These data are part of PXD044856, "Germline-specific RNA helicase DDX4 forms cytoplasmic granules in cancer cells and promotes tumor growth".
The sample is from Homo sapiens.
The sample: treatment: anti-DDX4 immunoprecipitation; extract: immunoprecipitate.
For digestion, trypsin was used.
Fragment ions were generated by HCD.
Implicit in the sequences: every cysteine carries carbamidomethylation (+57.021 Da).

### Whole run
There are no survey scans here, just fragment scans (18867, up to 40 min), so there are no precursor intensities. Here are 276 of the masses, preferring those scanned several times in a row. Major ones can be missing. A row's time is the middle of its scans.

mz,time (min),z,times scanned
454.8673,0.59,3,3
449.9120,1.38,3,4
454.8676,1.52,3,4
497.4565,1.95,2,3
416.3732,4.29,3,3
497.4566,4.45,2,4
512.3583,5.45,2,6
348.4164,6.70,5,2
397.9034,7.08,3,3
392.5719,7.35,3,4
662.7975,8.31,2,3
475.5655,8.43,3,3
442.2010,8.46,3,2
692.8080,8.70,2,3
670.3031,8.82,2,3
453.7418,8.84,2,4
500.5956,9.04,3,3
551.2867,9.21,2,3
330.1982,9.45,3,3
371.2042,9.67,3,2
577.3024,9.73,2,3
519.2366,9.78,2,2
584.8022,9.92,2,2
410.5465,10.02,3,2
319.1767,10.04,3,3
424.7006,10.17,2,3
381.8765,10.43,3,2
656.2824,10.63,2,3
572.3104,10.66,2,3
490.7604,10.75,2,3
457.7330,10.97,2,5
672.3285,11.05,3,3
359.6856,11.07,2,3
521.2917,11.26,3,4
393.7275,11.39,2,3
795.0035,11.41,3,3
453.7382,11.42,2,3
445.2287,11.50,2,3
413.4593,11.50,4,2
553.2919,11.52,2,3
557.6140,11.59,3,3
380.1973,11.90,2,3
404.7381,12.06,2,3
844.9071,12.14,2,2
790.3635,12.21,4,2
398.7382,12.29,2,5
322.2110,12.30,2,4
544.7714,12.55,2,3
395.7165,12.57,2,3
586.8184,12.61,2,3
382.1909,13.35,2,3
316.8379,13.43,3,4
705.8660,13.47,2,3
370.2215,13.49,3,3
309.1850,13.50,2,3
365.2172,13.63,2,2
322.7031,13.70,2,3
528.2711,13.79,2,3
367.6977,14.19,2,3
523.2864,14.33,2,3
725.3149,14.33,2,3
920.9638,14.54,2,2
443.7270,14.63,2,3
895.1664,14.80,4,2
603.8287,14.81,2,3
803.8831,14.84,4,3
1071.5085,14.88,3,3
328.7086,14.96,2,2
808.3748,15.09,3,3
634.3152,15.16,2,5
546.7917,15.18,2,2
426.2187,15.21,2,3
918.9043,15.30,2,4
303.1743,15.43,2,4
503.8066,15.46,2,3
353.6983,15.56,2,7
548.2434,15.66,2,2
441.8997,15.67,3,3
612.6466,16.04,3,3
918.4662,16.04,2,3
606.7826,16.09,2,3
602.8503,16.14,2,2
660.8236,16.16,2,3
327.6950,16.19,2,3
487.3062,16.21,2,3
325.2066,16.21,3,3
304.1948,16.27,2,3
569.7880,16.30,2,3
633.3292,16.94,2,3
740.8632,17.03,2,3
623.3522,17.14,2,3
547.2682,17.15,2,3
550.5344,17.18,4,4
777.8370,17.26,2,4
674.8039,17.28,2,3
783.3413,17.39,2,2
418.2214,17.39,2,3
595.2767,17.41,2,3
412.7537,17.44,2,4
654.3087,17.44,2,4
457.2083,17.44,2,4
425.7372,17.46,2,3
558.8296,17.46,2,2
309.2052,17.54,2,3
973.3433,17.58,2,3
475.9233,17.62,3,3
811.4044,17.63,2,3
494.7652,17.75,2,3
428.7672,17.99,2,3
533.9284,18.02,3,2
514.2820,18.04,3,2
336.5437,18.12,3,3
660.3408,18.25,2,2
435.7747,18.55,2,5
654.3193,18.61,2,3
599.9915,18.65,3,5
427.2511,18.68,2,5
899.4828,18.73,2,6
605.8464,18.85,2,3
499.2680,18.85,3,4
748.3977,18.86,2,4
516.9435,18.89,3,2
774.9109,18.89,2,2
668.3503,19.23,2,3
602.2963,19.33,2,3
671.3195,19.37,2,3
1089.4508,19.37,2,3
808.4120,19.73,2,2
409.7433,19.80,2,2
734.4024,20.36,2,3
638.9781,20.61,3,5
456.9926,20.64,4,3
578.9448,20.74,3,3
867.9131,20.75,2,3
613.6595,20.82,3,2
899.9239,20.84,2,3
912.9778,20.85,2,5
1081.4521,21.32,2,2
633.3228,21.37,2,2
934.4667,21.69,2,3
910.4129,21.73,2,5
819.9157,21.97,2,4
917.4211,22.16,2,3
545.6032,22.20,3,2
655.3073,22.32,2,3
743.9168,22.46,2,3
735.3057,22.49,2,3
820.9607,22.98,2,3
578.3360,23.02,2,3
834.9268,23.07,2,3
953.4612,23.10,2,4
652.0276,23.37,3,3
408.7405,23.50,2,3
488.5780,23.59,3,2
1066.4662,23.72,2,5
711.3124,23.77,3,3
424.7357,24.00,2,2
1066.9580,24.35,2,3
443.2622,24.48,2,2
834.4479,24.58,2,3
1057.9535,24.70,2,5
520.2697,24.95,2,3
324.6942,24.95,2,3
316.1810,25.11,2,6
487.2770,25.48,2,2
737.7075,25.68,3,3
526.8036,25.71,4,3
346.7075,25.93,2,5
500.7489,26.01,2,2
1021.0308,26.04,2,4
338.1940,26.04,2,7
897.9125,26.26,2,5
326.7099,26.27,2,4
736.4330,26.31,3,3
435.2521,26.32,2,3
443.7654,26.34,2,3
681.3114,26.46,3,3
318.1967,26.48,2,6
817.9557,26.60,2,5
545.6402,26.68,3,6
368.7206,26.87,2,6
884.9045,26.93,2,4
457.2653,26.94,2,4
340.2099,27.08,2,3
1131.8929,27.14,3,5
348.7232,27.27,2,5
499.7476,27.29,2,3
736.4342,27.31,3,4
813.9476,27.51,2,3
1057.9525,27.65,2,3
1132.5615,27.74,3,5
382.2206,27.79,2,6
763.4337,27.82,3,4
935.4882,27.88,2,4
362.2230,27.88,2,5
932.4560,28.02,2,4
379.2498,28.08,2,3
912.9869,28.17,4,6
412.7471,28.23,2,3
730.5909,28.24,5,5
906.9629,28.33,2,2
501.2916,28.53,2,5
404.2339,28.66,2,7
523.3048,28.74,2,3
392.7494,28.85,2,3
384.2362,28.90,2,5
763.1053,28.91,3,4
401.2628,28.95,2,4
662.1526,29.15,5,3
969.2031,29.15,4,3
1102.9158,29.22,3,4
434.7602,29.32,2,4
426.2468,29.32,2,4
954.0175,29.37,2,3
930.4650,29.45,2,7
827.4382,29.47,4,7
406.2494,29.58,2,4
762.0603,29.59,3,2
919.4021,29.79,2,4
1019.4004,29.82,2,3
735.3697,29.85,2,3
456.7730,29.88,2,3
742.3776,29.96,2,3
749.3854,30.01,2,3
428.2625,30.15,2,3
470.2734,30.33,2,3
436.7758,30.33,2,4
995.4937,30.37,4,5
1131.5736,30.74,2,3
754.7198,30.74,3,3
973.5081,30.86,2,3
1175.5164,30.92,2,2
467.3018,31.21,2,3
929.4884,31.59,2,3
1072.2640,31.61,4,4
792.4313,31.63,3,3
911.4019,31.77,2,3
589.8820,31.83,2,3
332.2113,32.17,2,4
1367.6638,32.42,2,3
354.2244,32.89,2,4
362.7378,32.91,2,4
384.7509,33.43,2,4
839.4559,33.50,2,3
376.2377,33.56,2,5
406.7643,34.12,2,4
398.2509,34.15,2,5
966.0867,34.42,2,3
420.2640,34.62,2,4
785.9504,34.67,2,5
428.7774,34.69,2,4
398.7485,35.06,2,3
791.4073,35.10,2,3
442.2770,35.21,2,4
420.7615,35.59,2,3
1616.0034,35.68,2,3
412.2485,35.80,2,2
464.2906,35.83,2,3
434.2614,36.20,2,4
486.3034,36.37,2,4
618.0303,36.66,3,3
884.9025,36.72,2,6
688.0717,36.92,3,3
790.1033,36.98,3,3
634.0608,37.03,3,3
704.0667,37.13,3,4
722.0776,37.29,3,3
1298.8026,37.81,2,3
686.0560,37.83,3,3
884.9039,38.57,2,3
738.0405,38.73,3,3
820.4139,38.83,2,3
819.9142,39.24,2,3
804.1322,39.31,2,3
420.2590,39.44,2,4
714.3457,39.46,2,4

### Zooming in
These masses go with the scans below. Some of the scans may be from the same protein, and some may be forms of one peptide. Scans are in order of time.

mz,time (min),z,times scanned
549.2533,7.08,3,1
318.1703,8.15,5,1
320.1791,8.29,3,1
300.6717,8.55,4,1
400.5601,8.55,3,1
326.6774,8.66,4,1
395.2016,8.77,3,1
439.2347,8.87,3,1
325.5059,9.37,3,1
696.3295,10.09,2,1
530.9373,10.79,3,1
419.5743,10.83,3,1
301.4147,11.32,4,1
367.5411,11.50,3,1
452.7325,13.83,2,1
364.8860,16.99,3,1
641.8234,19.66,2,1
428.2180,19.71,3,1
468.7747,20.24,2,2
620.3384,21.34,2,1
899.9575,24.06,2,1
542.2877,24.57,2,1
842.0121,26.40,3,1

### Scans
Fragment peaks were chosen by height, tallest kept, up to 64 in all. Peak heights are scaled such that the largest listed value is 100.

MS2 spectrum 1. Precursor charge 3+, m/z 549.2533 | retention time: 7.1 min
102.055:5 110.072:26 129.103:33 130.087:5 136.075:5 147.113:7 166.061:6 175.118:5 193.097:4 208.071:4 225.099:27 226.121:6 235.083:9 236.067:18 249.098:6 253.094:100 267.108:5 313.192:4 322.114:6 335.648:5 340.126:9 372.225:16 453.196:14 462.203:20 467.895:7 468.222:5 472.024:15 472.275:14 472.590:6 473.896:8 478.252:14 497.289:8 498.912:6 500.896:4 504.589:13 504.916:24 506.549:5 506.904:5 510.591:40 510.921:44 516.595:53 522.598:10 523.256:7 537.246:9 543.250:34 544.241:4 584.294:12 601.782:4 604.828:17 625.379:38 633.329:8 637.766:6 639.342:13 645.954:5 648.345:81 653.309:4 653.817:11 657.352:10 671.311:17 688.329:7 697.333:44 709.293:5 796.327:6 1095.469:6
Fragment ions: 147.11 is y_1; 372.23 is y_3; 625.38 is y_5; 313.19 is y_5++; 653.82 is y_11++; 697.33 is y_12++; 253.09 is b_2; 340.13 is b_3; 335.65 is b_6++; 637.77 is b_11++; 129.10 is y_1-H2O; 130.09 is y_1-NH3; 601.78 is y_10-NH3++; 604.83 is y_11-H3PO4++; 648.35 is y_12-H3PO4++; 688.33 is y_12-H2O++; 235.08 is b_2-H2O; 322.11 is b_3-H2O; 462.20 is b_9-H3PO4++; 225.10 is a_2; 516.60 is precursor-H3PO4+++; 543.25 is precursor-H2O+++; 110.07 is imm. H
First choice: DHSSSRPSS(ph)PRPQK (fairly high)

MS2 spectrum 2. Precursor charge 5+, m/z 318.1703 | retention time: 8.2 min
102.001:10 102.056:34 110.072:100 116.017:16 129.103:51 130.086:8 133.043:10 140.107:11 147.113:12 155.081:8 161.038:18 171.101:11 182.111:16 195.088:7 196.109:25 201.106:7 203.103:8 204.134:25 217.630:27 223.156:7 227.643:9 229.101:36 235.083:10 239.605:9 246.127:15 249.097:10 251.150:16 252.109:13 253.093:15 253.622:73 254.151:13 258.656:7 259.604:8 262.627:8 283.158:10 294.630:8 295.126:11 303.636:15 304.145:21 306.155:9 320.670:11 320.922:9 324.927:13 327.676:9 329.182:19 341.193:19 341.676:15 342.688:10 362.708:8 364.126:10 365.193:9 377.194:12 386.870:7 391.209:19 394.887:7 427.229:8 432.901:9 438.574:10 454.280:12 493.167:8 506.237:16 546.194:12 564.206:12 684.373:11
Fragment ions: 147.11 is y_1; 204.13 is y_2; 341.19 is y_3; 171.10 is y_3++; 454.28 is y_4; 227.64 is y_4++; 684.37 is y_6; 342.69 is y_6++; 438.57 is y_11+++; 129.10 is y_1-H2O; 130.09 is y_1-NH3; 283.16 is y_5-H2O++; 133.04 is a_1; 246.13 is a_2; 365.19 is internal INH; 102.06 is imm. E; 110.07 is imm. H
First choice: CINHLHKTELHGK (high)

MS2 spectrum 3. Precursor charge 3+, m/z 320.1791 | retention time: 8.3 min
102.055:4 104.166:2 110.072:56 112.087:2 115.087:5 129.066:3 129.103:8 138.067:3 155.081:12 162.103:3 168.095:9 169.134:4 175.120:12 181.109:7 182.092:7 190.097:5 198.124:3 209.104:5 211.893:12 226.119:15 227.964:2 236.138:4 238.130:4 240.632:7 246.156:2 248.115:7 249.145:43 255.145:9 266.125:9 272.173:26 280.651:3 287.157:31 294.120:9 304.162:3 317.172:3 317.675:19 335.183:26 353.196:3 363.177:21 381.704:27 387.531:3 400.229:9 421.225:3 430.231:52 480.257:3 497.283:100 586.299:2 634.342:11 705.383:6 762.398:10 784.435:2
Fragment ions: 175.12 is y_1; 272.17 is y_2; 400.23 is y_3; 497.28 is y_4; 249.15 is y_4++; 634.34 is y_5; 317.68 is y_5++; 705.38 is y_6; 353.20 is y_6++; 762.40 is y_7; 381.70 is y_7++; 430.23 is y_8++; 287.16 is y_8+++; 255.15 is y_2-NH3; 480.26 is y_4-NH3; 240.63 is y_4-NH3++; 236.14 is b_3-H2O; 169.13 is a_2; 129.07 is internal GA; 155.08 is internal PG; 181.11 is internal AH-CO; 198.12 is internal PQ-CO; 209.10 is internal AH; 226.12 is internal PQ; 266.13 is internal GAH; 363.18 is internal HPQ; 110.07 is imm. H; 112.09 is imm. R-NH3
First choice: VPGAHPQPR (high)

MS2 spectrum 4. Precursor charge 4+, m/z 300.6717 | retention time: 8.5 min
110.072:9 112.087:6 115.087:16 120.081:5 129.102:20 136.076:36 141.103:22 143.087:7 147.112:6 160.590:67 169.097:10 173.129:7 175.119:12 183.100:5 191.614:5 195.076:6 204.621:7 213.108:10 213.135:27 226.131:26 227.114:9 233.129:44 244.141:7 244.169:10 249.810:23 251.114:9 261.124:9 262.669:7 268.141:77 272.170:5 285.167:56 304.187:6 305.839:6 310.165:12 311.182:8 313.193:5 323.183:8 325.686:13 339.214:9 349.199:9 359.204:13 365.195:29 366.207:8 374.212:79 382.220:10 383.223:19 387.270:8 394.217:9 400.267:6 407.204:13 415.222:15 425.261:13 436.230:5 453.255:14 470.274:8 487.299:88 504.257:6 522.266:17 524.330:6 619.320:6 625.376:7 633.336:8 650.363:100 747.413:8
Fragment ions: 175.12 is y_1; 359.20 is y_3; 650.36 is y_6; 325.69 is y_6++; 747.41 is y_7; 374.21 is y_7++; 285.17 is b_2; 143.09 is b_2++; 453.26 is b_4; 244.14 is y_2-H2O; 633.34 is y_6-NH3; 268.14 is b_2-NH3; 436.23 is b_4-NH3; 425.26 is a_4; 112.09 is imm. R-NH3
First choice: RQAPPPPPPSR (fairly high)

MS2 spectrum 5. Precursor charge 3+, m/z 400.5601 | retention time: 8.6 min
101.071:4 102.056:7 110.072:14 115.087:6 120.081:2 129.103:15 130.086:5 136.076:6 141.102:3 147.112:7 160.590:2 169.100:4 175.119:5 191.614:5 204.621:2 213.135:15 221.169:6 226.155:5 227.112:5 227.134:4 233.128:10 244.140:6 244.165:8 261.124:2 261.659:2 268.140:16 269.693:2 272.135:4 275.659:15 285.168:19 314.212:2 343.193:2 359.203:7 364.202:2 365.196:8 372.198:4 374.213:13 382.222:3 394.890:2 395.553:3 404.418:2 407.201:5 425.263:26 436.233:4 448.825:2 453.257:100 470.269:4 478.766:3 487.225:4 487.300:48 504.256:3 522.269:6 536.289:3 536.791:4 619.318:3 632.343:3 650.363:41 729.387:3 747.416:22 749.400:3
Same neutral mass as scan 4, at another charge and at about the same time. Shared peaks include scan 4's b_2, b_4, y_1, y_3, y_6, y_7 and y_7++.
Fragment ions: 175.12 is y_1; 359.20 is y_3; 650.36 is y_6; 747.42 is y_7; 374.21 is y_7++; 285.17 is b_2; 453.26 is b_4; 227.13 is b_4++; 275.66 is b_5++; 244.14 is y_2-H2O; 536.29 is y_5-NH3; 268.14 is b_2-NH3; 436.23 is b_4-NH3; 364.20 is b_7-NH3++; 425.26 is a_4; 101.07 is imm. Q
First choice: RQAPPPPPPSR (medium); alternatively RQPAPPPPPSR (very low)

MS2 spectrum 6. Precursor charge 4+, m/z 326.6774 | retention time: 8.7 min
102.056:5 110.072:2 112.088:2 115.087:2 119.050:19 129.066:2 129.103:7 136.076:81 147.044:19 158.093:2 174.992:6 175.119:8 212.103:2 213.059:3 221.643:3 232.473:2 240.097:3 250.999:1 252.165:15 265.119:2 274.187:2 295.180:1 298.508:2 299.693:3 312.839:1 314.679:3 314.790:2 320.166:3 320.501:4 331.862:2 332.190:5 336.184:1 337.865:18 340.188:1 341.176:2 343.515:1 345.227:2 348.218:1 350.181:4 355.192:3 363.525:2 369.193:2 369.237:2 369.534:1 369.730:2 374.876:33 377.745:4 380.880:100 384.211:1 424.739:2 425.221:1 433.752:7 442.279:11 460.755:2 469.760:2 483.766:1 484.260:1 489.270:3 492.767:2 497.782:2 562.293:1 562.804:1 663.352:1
Fragment ions: 175.12 is y_1; 274.19 is y_2; 345.23 is y_3; 442.28 is y_4; 221.64 is y_4++; 299.69 is y_5++; 377.75 is y_6++; 252.17 is y_6+++; 295.18 is y_7+++; 337.87 is y_8+++; 380.88 is y_9+++; 158.09 is y_1-NH3; 433.75 is y_7-NH3++; 497.78 is y_8-NH3++; 265.12 is a_2; 102.06 is imm. E; 112.09 is imm. R-NH3; 136.08 is imm. Y
First choice: YEQERRPAVR (high)

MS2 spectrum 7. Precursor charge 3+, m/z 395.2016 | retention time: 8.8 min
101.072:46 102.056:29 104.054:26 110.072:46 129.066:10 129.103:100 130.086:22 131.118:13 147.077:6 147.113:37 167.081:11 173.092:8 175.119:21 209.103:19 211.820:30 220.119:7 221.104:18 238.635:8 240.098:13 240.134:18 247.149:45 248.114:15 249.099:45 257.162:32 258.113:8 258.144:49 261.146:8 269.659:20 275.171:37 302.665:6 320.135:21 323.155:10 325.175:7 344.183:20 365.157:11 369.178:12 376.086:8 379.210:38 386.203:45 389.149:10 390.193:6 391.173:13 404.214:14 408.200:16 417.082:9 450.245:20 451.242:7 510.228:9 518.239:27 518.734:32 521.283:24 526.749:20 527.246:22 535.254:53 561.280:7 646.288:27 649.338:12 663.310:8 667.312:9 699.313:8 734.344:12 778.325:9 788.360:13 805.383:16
Fragment ions: 147.11 is y_1; 275.17 is y_2; 404.21 is y_3; 535.25 is y_4; 663.31 is y_5; 734.34 is y_6; 805.38 is y_7; 379.21 is b_3; 450.25 is b_4; 521.28 is b_5; 261.15 is b_5++; 649.34 is b_6; 325.18 is b_6++; 129.10 is y_1-H2O; 130.09 is y_1-NH3; 257.16 is y_2-H2O; 258.14 is y_2-NH3; 386.20 is y_3-H2O; 646.29 is y_5-NH3; 323.16 is y_5-H2O++; 788.36 is y_7-NH3; 526.75 is y_9-H2O++; 527.25 is y_9-NH3++; 209.10 is internal HA; 389.15 is internal QME; 408.20 is internal QHAA; 101.07 is imm. Q; 102.06 is imm. E; 104.05 is imm. M; 110.07 is imm. H
First choice: LQHAAQMEQK (high)

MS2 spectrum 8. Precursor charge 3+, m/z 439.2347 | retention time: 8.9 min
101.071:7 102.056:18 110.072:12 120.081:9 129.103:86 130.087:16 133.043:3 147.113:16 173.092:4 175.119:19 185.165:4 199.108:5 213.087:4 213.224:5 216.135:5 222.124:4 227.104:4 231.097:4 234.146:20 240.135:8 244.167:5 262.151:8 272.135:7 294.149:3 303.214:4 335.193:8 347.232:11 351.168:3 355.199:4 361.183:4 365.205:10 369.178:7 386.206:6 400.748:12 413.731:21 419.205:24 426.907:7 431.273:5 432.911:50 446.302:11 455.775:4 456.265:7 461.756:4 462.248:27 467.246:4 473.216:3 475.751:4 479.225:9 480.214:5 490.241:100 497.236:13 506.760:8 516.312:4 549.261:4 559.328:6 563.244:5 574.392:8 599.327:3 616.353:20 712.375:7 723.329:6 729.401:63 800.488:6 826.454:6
Fragment ions: 175.12 is y_1; 303.21 is y_2; 431.27 is y_3; 559.33 is y_4; 616.35 is y_5; 729.40 is y_6; 365.21 is y_6++; 826.45 is y_7; 413.73 is y_7++; 272.14 is b_2; 419.21 is b_3; 490.24 is b_4; 294.15 is b_5++; 599.33 is y_5-NH3; 712.38 is y_6-NH3; 473.22 is b_4-NH3; 462.25 is a_4; 101.07 is imm. Q; 120.08 is imm. F
First choice: RDFAPP(ox)GQQKR (fairly high)

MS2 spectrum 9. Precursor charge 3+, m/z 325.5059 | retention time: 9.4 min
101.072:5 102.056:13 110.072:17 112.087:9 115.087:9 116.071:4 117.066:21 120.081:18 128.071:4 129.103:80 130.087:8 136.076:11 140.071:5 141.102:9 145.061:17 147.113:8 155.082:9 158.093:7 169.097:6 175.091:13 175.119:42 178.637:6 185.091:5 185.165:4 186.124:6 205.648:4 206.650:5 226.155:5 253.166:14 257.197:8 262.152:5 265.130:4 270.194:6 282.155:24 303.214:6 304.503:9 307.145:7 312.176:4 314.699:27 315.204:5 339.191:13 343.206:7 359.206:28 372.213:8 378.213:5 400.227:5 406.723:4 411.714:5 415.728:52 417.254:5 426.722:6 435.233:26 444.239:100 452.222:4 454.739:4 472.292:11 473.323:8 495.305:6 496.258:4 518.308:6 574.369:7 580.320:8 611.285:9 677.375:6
Fragment ions: 175.12 is y_1; 262.15 is y_2; 359.21 is y_3; 472.29 is y_4; 314.70 is y_5++; 372.21 is y_6++; 415.73 is y_7++; 444.24 is y_8++; 145.06 is b_2; 158.09 is y_1-NH3; 406.72 is y_7-H2O++; 435.23 is y_8-H2O++; 117.07 is a_2; 185.09 is internal PS; 270.19 is internal RL; 112.09 is imm. R-NH3
First choice: SGSDRLPSR (high)

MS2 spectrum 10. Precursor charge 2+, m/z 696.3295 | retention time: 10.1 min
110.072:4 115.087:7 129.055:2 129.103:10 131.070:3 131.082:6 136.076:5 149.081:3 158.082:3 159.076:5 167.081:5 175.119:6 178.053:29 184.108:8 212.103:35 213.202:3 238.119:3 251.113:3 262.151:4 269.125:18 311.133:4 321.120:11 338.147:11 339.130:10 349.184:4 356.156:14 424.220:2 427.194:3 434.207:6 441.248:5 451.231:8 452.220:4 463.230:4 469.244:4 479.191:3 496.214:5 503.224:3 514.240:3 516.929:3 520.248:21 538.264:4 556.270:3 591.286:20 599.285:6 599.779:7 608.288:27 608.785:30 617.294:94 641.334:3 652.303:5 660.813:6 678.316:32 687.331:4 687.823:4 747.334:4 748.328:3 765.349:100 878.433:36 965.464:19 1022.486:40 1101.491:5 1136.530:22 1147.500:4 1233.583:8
Fragment ions: 175.12 is y_1; 262.15 is y_2; 349.18 is y_3; 463.23 is y_4; 520.25 is y_5; 591.29 is y_6; 678.32 is y_7; 765.35 is y_8; 878.43 is y_9; 965.46 is y_10; 1022.49 is y_11; 1136.53 is y_12; 1233.58 is y_13; 617.29 is y_13++; 660.81 is y_14++; 159.08 is b_2; 427.19 is b_5; 503.22 is y_5-NH3; 747.33 is y_8-H2O; 748.33 is y_8-NH3; 608.29 is y_13-H2O++; 608.79 is y_13-NH3++; 652.30 is y_14-NH3++; 238.12 is b_3-H2O; 496.21 is b_6-H2O; 131.08 is a_2; 687.33 is precursor-H2O++; 687.82 is precursor-NH3++; 184.11 is internal PN-CO; 212.10 is internal PN; 269.13 is internal PNG; 356.16 is internal SPNG; 469.24 is internal PNGSI; 556.27 is internal PNGSIS
First choice: ASPNGSISSAGNSSR (high)

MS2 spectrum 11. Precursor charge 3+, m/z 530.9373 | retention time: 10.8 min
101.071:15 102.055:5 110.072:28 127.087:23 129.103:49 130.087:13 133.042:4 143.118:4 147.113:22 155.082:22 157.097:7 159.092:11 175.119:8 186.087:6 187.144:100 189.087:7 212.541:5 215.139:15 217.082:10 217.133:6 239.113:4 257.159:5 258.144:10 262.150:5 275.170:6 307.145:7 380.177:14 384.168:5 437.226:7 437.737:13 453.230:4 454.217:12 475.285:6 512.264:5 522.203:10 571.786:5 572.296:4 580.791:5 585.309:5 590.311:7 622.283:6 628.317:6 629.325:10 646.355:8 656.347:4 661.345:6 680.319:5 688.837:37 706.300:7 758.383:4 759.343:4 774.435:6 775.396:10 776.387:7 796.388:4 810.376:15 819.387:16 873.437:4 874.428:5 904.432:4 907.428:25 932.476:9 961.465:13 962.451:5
Fragment ions: 147.11 is y_1; 275.17 is y_2; 646.36 is y_6; 774.44 is y_7; 580.79 is y_10++; 688.84 is y_12++; 215.14 is b_2; 129.10 is y_1-H2O; 130.09 is y_1-NH3; 257.16 is y_2-H2O; 258.14 is y_2-NH3; 629.33 is y_6-NH3; 571.79 is y_10-H2O++; 572.30 is y_10-NH3++; 680.32 is y_12-NH3++; 187.14 is a_2; 101.07 is imm. Q; 102.06 is imm. E
First choice: TLSEEQEKANSVQK (fairly high)

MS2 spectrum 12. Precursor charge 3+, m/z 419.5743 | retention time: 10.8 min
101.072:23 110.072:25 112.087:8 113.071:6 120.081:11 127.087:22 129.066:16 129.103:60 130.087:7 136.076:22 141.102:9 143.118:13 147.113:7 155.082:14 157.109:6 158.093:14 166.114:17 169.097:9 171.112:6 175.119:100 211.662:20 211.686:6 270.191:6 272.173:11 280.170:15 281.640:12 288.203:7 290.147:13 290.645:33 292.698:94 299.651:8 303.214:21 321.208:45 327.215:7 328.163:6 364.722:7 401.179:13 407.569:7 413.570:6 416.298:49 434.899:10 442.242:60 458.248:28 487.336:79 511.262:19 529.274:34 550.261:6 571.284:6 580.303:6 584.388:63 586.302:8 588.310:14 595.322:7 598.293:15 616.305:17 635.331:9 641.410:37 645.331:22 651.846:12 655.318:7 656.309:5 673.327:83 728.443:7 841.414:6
Fragment ions: 175.12 is y_1; 303.21 is y_2; 416.30 is y_3; 487.34 is y_4; 584.39 is y_5; 292.70 is y_5++; 641.41 is y_6; 321.21 is y_6++; 728.44 is y_7; 364.72 is y_7++; 270.19 is b_2; 327.22 is b_3; 442.24 is b_4; 529.27 is b_5; 616.31 is b_6; 673.33 is b_7; 841.41 is b_9; 157.11 is y_1-H2O; 158.09 is y_1-NH3; 127.09 is b_2-NH3++; 511.26 is b_5-H2O; 598.29 is b_6-H2O; 299.65 is b_6-H2O++; 655.32 is b_7-H2O; 328.16 is b_7-H2O++; 588.31 is a_6; 645.33 is a_7; 413.57 is precursor-H2O+++; 141.10 is internal PA-CO; 143.12 is internal LG-CO; 155.08 is internal GP; 169.10 is internal PA; 171.11 is internal LG; 112.09 is imm. R-NH3
First choice: RLGDSSGPALKR (high)

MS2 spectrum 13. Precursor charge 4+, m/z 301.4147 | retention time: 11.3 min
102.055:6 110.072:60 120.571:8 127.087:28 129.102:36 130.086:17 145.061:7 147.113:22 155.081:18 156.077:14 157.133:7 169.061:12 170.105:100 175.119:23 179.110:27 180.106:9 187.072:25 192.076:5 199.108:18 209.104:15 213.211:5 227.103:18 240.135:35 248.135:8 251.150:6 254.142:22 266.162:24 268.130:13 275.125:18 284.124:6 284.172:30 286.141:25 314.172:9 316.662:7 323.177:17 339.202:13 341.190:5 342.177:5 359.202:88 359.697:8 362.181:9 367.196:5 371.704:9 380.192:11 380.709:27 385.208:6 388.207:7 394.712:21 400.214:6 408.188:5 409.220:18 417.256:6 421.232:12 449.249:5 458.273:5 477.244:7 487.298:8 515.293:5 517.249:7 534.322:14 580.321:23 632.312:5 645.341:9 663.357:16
Fragment ions: 147.11 is y_1; 284.17 is y_2; 421.23 is y_3; 663.36 is y_5; 380.71 is y_6++; 254.14 is y_6+++; 409.22 is y_7++; 187.07 is b_2; 286.14 is b_3; 385.21 is b_4; 129.10 is y_1-H2O; 130.09 is y_1-NH3; 266.16 is y_2-H2O; 645.34 is y_5-H2O; 323.18 is y_5-H2O++; 371.70 is y_6-H2O++; 400.21 is y_7-H2O++; 169.06 is b_2-H2O; 268.13 is b_3-H2O; 367.20 is b_4-H2O; 102.06 is a_1; 284.12 is internal GPE; 362.18 is internal ELH-H2O; 380.19 is internal ELH; 388.21 is internal LHH; 477.24 is internal PELH; 517.25 is internal ELHH; 110.07 is imm. H
First choice: EGVVGPELHHK with an M+1 precursor (fairly high)

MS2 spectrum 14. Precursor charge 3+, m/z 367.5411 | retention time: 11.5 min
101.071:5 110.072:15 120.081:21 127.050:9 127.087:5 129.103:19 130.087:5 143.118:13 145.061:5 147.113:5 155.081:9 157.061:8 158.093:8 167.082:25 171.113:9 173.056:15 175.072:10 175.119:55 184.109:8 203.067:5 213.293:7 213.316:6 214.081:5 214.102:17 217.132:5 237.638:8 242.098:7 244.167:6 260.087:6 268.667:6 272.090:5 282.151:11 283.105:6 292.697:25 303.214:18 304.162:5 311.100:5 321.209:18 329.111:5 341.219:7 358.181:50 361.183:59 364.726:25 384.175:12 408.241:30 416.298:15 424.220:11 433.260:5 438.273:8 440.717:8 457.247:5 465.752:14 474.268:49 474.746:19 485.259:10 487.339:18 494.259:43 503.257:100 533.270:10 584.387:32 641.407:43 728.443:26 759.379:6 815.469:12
Against scan 12, the neutral mass is about 156.10 Da lighter. Recurring here: that scan's y_3, y_4, y_5, y_5++, y_6, y_6++, y_7 and y_7++. Moved by the same mass: scan 12's b_3 to 171.11 (b_2 here).
Fragment ions: 175.12 is y_1; 303.21 is y_2; 416.30 is y_3; 487.34 is y_4; 244.17 is y_4++; 584.39 is y_5; 292.70 is y_5++; 641.41 is y_6; 321.21 is y_6++; 728.44 is y_7; 364.73 is y_7++; 815.47 is y_8; 408.24 is y_8++; 465.75 is y_9++; 494.26 is y_10++; 171.11 is b_2; 158.09 is y_1-NH3; 457.25 is y_9-NH3++; 485.26 is y_10-H2O++; 143.12 is a_2; 127.05 is internal SG-H2O; 127.09 is internal GP-CO; 145.06 is internal SG; 155.08 is internal GP; 157.06 is internal SS-H2O; 173.06 is internal GD; 175.07 is internal SS; 203.07 is internal DS; 260.09 is internal GDS
First choice: LGDSSGPALKR (high)

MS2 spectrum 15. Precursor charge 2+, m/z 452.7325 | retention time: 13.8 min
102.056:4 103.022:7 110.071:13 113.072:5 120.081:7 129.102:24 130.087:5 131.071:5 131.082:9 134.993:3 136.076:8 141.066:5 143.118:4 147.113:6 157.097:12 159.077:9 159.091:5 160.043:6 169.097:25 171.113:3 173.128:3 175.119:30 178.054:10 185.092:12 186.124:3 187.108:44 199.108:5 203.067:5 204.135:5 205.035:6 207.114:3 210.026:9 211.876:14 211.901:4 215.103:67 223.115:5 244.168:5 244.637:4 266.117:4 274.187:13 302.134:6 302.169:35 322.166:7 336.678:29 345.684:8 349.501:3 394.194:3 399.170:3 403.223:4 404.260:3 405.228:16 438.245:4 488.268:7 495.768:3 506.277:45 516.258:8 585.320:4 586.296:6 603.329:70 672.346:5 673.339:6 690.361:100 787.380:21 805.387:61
Fragment ions: 175.12 is y_1; 274.19 is y_2; 405.23 is y_3; 506.28 is y_4; 603.33 is y_5; 302.17 is y_5++; 690.36 is y_6; 345.68 is y_6++; 805.39 is y_7; 215.10 is b_2; 302.13 is b_3; 488.27 is y_4-H2O; 244.64 is y_4-H2O++; 585.32 is y_5-H2O; 586.30 is y_5-NH3; 672.35 is y_6-H2O; 673.34 is y_6-NH3; 336.68 is y_6-H2O++; 787.38 is y_7-H2O; 394.19 is y_7-H2O++; 187.11 is a_2; 157.10 is internal SP-CO; 171.11 is internal PT-CO; 185.09 is internal SP; 199.11 is internal PT; 203.07 is internal DS
First choice: VDSPTMVR (high)

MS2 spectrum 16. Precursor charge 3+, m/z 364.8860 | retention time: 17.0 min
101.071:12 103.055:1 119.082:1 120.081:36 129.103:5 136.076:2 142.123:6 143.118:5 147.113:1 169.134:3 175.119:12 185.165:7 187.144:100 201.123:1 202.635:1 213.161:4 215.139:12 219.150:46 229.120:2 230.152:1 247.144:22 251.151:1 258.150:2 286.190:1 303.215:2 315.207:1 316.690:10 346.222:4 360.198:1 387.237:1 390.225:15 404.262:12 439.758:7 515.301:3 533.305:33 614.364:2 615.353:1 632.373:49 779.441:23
Fragment ions: 175.12 is y_1; 303.22 is y_2; 404.26 is y_3; 202.64 is y_3++; 533.31 is y_4; 632.37 is y_5; 316.69 is y_5++; 779.44 is y_6; 390.23 is y_6++; 439.76 is y_7++; 215.14 is b_2; 286.19 is y_2-NH3; 387.24 is y_3-NH3; 258.15 is y_4-H2O++; 614.36 is y_5-H2O; 187.14 is a_2; 185.17 is internal IV-CO; 201.12 is internal VE-CO; 213.16 is internal IV; 219.15 is internal VF-CO; 229.12 is internal VE; 230.15 is internal TK; 247.14 is internal VF; 120.08 is imm. F
First choice: TIVFVETKR (high)

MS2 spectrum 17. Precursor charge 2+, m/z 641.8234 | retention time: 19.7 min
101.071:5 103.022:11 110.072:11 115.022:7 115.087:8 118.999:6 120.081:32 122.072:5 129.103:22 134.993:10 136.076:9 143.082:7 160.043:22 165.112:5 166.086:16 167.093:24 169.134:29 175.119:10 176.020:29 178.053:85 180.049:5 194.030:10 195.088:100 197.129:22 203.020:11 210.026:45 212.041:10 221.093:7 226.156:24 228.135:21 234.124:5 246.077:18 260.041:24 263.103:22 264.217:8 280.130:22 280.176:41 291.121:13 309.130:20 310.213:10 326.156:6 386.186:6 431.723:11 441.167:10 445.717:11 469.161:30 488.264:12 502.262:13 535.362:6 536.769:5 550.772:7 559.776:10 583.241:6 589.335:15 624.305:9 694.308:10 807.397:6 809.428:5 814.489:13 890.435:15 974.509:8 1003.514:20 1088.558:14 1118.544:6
Fragment ions: 166.09 is y_1; 280.13 is y_2; 589.34 is y_5; 814.49 is y_7; 974.51 is y_8; 1088.56 is y_9; 195.09 is b_2; 309.13 is b_3; 469.16 is b_4; 694.31 is b_6; 890.44 is b_8; 445.72 is b_8++; 1003.51 is b_9; 502.26 is b_9++; 263.10 is y_2-NH3; 291.12 is b_3-H2O; 550.77 is b_10-NH3++; 167.09 is a_2; 441.17 is a_4; 310.21 is internal PVL; 386.19 is internal CPK; 535.36 is internal PKPVL; 110.07 is imm. H; 120.08 is imm. F
First choice: GHNCPKPVLNF (high)

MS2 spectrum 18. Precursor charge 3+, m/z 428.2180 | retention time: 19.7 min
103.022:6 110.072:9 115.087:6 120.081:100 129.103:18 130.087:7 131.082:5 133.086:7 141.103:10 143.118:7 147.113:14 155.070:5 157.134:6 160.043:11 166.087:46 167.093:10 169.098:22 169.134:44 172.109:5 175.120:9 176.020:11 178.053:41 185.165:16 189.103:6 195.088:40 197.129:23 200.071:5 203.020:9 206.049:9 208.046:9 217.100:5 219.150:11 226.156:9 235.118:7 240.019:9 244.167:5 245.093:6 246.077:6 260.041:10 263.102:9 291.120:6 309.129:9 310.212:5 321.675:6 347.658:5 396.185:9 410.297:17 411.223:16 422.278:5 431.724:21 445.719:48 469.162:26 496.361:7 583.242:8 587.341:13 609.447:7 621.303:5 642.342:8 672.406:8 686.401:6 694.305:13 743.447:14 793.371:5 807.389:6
The same neutral mass as scan 17, at another charge and at about the same time. The peaks in common include scan 17's b_2, b_3, b_4, b_6, b_8++ and y_1.
Fragment ions: 166.09 is y_1; 195.09 is b_2; 309.13 is b_3; 155.07 is b_3++; 469.16 is b_4; 694.31 is b_6; 347.66 is b_6++; 396.19 is b_7++; 445.72 is b_8++; 263.10 is y_2-NH3; 291.12 is b_3-H2O; 167.09 is a_2; 310.21 is internal PVL; 422.28 is internal PKPV; 110.07 is imm. H; 120.08 is imm. F
First choice: GHNCPKPVLNF (high)

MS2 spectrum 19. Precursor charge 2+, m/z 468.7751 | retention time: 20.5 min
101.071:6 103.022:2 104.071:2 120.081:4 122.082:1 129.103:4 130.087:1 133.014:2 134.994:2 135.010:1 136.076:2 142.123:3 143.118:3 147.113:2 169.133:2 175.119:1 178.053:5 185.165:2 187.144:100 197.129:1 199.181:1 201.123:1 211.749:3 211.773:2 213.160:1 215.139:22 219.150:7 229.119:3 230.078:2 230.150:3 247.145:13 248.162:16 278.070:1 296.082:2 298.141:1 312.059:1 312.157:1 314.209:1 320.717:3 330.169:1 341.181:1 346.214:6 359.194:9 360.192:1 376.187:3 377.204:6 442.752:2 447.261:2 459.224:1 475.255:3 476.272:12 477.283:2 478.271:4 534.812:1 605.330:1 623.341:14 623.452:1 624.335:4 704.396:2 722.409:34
Fragment ions: 147.11 is y_1; 248.16 is y_2; 377.20 is y_3; 476.27 is y_4; 623.34 is y_5; 722.41 is y_6; 215.14 is b_2; 314.21 is b_3; 129.10 is y_1-H2O; 130.09 is y_1-NH3; 230.15 is y_2-H2O; 359.19 is y_3-H2O; 605.33 is y_5-H2O; 704.40 is y_6-H2O; 197.13 is b_2-H2O; 187.14 is a_2; 185.17 is internal IV-CO; 201.12 is internal VE-CO; 213.16 is internal IV; 219.15 is internal VF-CO; 229.12 is internal VE; 247.15 is internal VF; 312.16 is internal VET-H2O; 330.17 is internal VET; 346.21 is internal VFV; 376.19 is internal FVE; 475.26 is internal VFVE; 120.08 is imm. F
First choice: TIVFVETK (low); alternatively TLVFVETK (low)

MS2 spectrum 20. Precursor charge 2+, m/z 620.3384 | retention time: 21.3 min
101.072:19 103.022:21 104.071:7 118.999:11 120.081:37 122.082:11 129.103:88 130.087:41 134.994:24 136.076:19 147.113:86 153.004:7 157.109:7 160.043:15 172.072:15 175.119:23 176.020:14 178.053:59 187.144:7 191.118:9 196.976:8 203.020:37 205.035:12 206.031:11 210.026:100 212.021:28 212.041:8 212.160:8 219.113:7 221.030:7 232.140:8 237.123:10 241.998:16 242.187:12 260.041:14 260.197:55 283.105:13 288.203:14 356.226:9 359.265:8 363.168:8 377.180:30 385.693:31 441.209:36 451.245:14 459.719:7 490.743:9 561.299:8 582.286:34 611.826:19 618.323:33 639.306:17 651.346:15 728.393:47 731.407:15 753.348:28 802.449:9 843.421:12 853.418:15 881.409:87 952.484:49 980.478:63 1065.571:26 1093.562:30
Fragment ions: 147.11 is y_1; 260.20 is y_2; 359.27 is y_3; 451.25 is b_3; 582.29 is b_4; 639.31 is b_5; 753.35 is b_6; 377.18 is b_6++; 881.41 is b_7; 441.21 is b_7++; 980.48 is b_8; 490.74 is b_8++; 1093.56 is b_9; 129.10 is y_1-H2O; 130.09 is y_1-NH3; 242.19 is y_2-H2O; 853.42 is a_7; 952.48 is a_8; 1065.57 is a_9; 611.83 is precursor-NH3++; 101.07 is imm. Q; 120.08 is imm. F
First choice: RFFMGNQVLK (high)

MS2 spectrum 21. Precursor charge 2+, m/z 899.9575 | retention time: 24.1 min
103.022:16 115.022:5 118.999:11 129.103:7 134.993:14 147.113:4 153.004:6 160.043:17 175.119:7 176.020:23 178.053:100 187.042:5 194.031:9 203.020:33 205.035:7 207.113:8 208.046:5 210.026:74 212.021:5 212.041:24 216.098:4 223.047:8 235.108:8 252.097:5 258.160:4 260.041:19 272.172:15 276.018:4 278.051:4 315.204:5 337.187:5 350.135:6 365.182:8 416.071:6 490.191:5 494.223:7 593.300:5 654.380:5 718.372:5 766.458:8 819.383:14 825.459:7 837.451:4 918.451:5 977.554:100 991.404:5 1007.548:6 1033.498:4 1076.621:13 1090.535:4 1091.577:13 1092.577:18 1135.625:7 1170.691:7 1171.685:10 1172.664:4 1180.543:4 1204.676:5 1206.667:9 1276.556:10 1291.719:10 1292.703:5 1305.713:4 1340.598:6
Fragment ions: 175.12 is y_1; 272.17 is y_2; 766.46 is y_8; 977.55 is y_10; 1076.62 is y_11; 1204.68 is y_12; 1291.72 is y_13; 235.11 is b_2; 350.14 is b_3; 490.19 is b_5-H2O; 207.11 is a_2
First choice: SFDSASQVPNPAAAAIPR (high)

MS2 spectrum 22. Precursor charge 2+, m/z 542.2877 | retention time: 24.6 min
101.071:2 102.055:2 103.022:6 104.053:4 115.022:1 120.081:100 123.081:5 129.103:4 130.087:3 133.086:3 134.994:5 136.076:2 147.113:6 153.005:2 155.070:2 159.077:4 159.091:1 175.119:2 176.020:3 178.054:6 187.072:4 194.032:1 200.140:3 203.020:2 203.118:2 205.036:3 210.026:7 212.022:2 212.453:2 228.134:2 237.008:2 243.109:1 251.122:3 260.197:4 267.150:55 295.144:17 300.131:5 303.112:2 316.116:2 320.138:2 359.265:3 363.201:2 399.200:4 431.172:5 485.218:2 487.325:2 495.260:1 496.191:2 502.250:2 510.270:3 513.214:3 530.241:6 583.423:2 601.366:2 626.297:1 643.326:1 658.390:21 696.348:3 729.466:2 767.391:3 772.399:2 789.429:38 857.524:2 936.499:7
Relative to scan 20, the neutral mass is about 156.10 Da lighter. The peaks in common include scan 20's y_1, y_2 and y_3. Shifted by that mass: that scan's b_3 to 295.14 (b_2 here).
Fragment ions: 147.11 is y_1; 260.20 is y_2; 359.27 is y_3; 487.33 is y_4; 601.37 is y_5; 658.39 is y_6; 789.43 is y_7; 936.50 is y_8; 295.14 is b_2; 129.10 is y_1-H2O; 130.09 is y_1-NH3; 772.40 is y_7-NH3; 267.15 is a_2; 200.14 is internal QV-CO; 228.13 is internal QV; 243.11 is internal NQ; 300.13 is internal GNQ; 303.11 is internal MGN; 399.20 is internal GNQV; 431.17 is internal MGNQ; 101.07 is imm. Q; 104.05 is imm. M; 120.08 is imm. F
First choice: FFMGNQVLK (high)
Likely also present: DAEAWFTSR (2+), giving 175.12 is y_1; 187.07 is b_2; 316.12 is b_3; 363.20 is y_3; 510.27 is y_4; 696.35 is y_5

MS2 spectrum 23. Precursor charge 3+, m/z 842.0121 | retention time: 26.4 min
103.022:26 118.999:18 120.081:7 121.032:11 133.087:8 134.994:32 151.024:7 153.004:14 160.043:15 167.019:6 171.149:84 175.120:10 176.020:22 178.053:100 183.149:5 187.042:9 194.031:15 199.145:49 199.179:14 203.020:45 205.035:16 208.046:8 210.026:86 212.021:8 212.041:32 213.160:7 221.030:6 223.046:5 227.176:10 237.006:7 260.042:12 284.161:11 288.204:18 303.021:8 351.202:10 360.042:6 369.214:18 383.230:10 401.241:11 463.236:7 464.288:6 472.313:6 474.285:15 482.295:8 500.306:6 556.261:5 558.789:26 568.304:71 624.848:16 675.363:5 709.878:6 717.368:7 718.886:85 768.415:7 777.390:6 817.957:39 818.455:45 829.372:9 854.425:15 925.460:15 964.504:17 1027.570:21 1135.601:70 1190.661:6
Fragment ions: none
First choice: none found

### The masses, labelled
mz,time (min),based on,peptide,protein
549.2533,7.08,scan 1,DHSSSRPSS(ph)PRPQK,BTBD10
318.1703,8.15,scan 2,CINHLHKTELHGK,SAFB
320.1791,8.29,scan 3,VPGAHPQPR,PCNT
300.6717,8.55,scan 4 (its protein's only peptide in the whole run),RQAPPPPPPSR,WASL (rests on one peptide)
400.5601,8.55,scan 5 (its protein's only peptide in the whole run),RQAPPPPPPSR (uncertain),"WASL, if the peptide is right (rests on one peptide)"
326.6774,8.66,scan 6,YEQERRPAVR,SAFB
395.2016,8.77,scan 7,LQHAAQMEQK,ITPR3
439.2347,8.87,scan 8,RDFAPP(ox)GQQKR,TMEM109
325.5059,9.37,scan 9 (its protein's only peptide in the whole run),SGSDRLPSR,FAM83H (rests on one peptide)
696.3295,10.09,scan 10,ASPNGSISSAGNSSR,BTBD10
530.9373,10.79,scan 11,TLSEEQEKANSVQK,PCNT
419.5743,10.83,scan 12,RLGDSSGPALKR,SEPTIN9
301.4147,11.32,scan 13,EGVVGPELHHK with an M+1 precursor,PLEC
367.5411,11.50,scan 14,LGDSSGPALKR,SEPTIN9
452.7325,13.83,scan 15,VDSPTMVR,SLC14A1
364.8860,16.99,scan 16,TIVFVETKR,DDX5
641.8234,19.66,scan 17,GHNCPKPVLNF,DDX5
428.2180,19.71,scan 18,GHNCPKPVLNF,DDX5
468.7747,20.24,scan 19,TIVFVETK (I or L uncertain),DDX5 (or a close relative)
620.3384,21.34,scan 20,RFFMGNQVLK,XRCC5
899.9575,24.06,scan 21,SFDSASQVPNPAAAAIPR,SPECC1L
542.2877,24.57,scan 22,FFMGNQVLK,XRCC5
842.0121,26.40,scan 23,unlabelled,-

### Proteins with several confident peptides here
- Scans 1 and 10: 2 peptides of BTB/POZ domain-containing protein 10 (BTBD10, Q9BSF8). These scans cover residues 104-132 of its 475 residues.
- Scans 2 and 6: 2 peptides of Scaffold attachment factor B1 (SAFB, Q15424). These scans cover residues 463-475 and 702-711 of its 915 residues.
- Scans 3 and 11: 2 peptides of Pericentrin (PCNT, O95613). These scans cover residues 1961-1969 and 2584-2597 of its 3336 residues.
- Scans 12 and 14: 2 peptides of Septin-9 (SEPTIN9, Q9UHD8). These scans cover residues 18-29 of its 586 residues.
- Scans 16, 17, 18 and 19: 3 peptides of Probable ATP-dependent RNA helicase DDX5 (DDX5, P17844). These scans cover residues 86-96 and 344-352 of its 614 residues. 1 of the peptides could also come from a close relative.
- Scans 20 and 22: 2 peptides of X-ray repair cross-complementing protein 5 (XRCC5, P13010). These scans cover residues 354-363 of its 732 residues.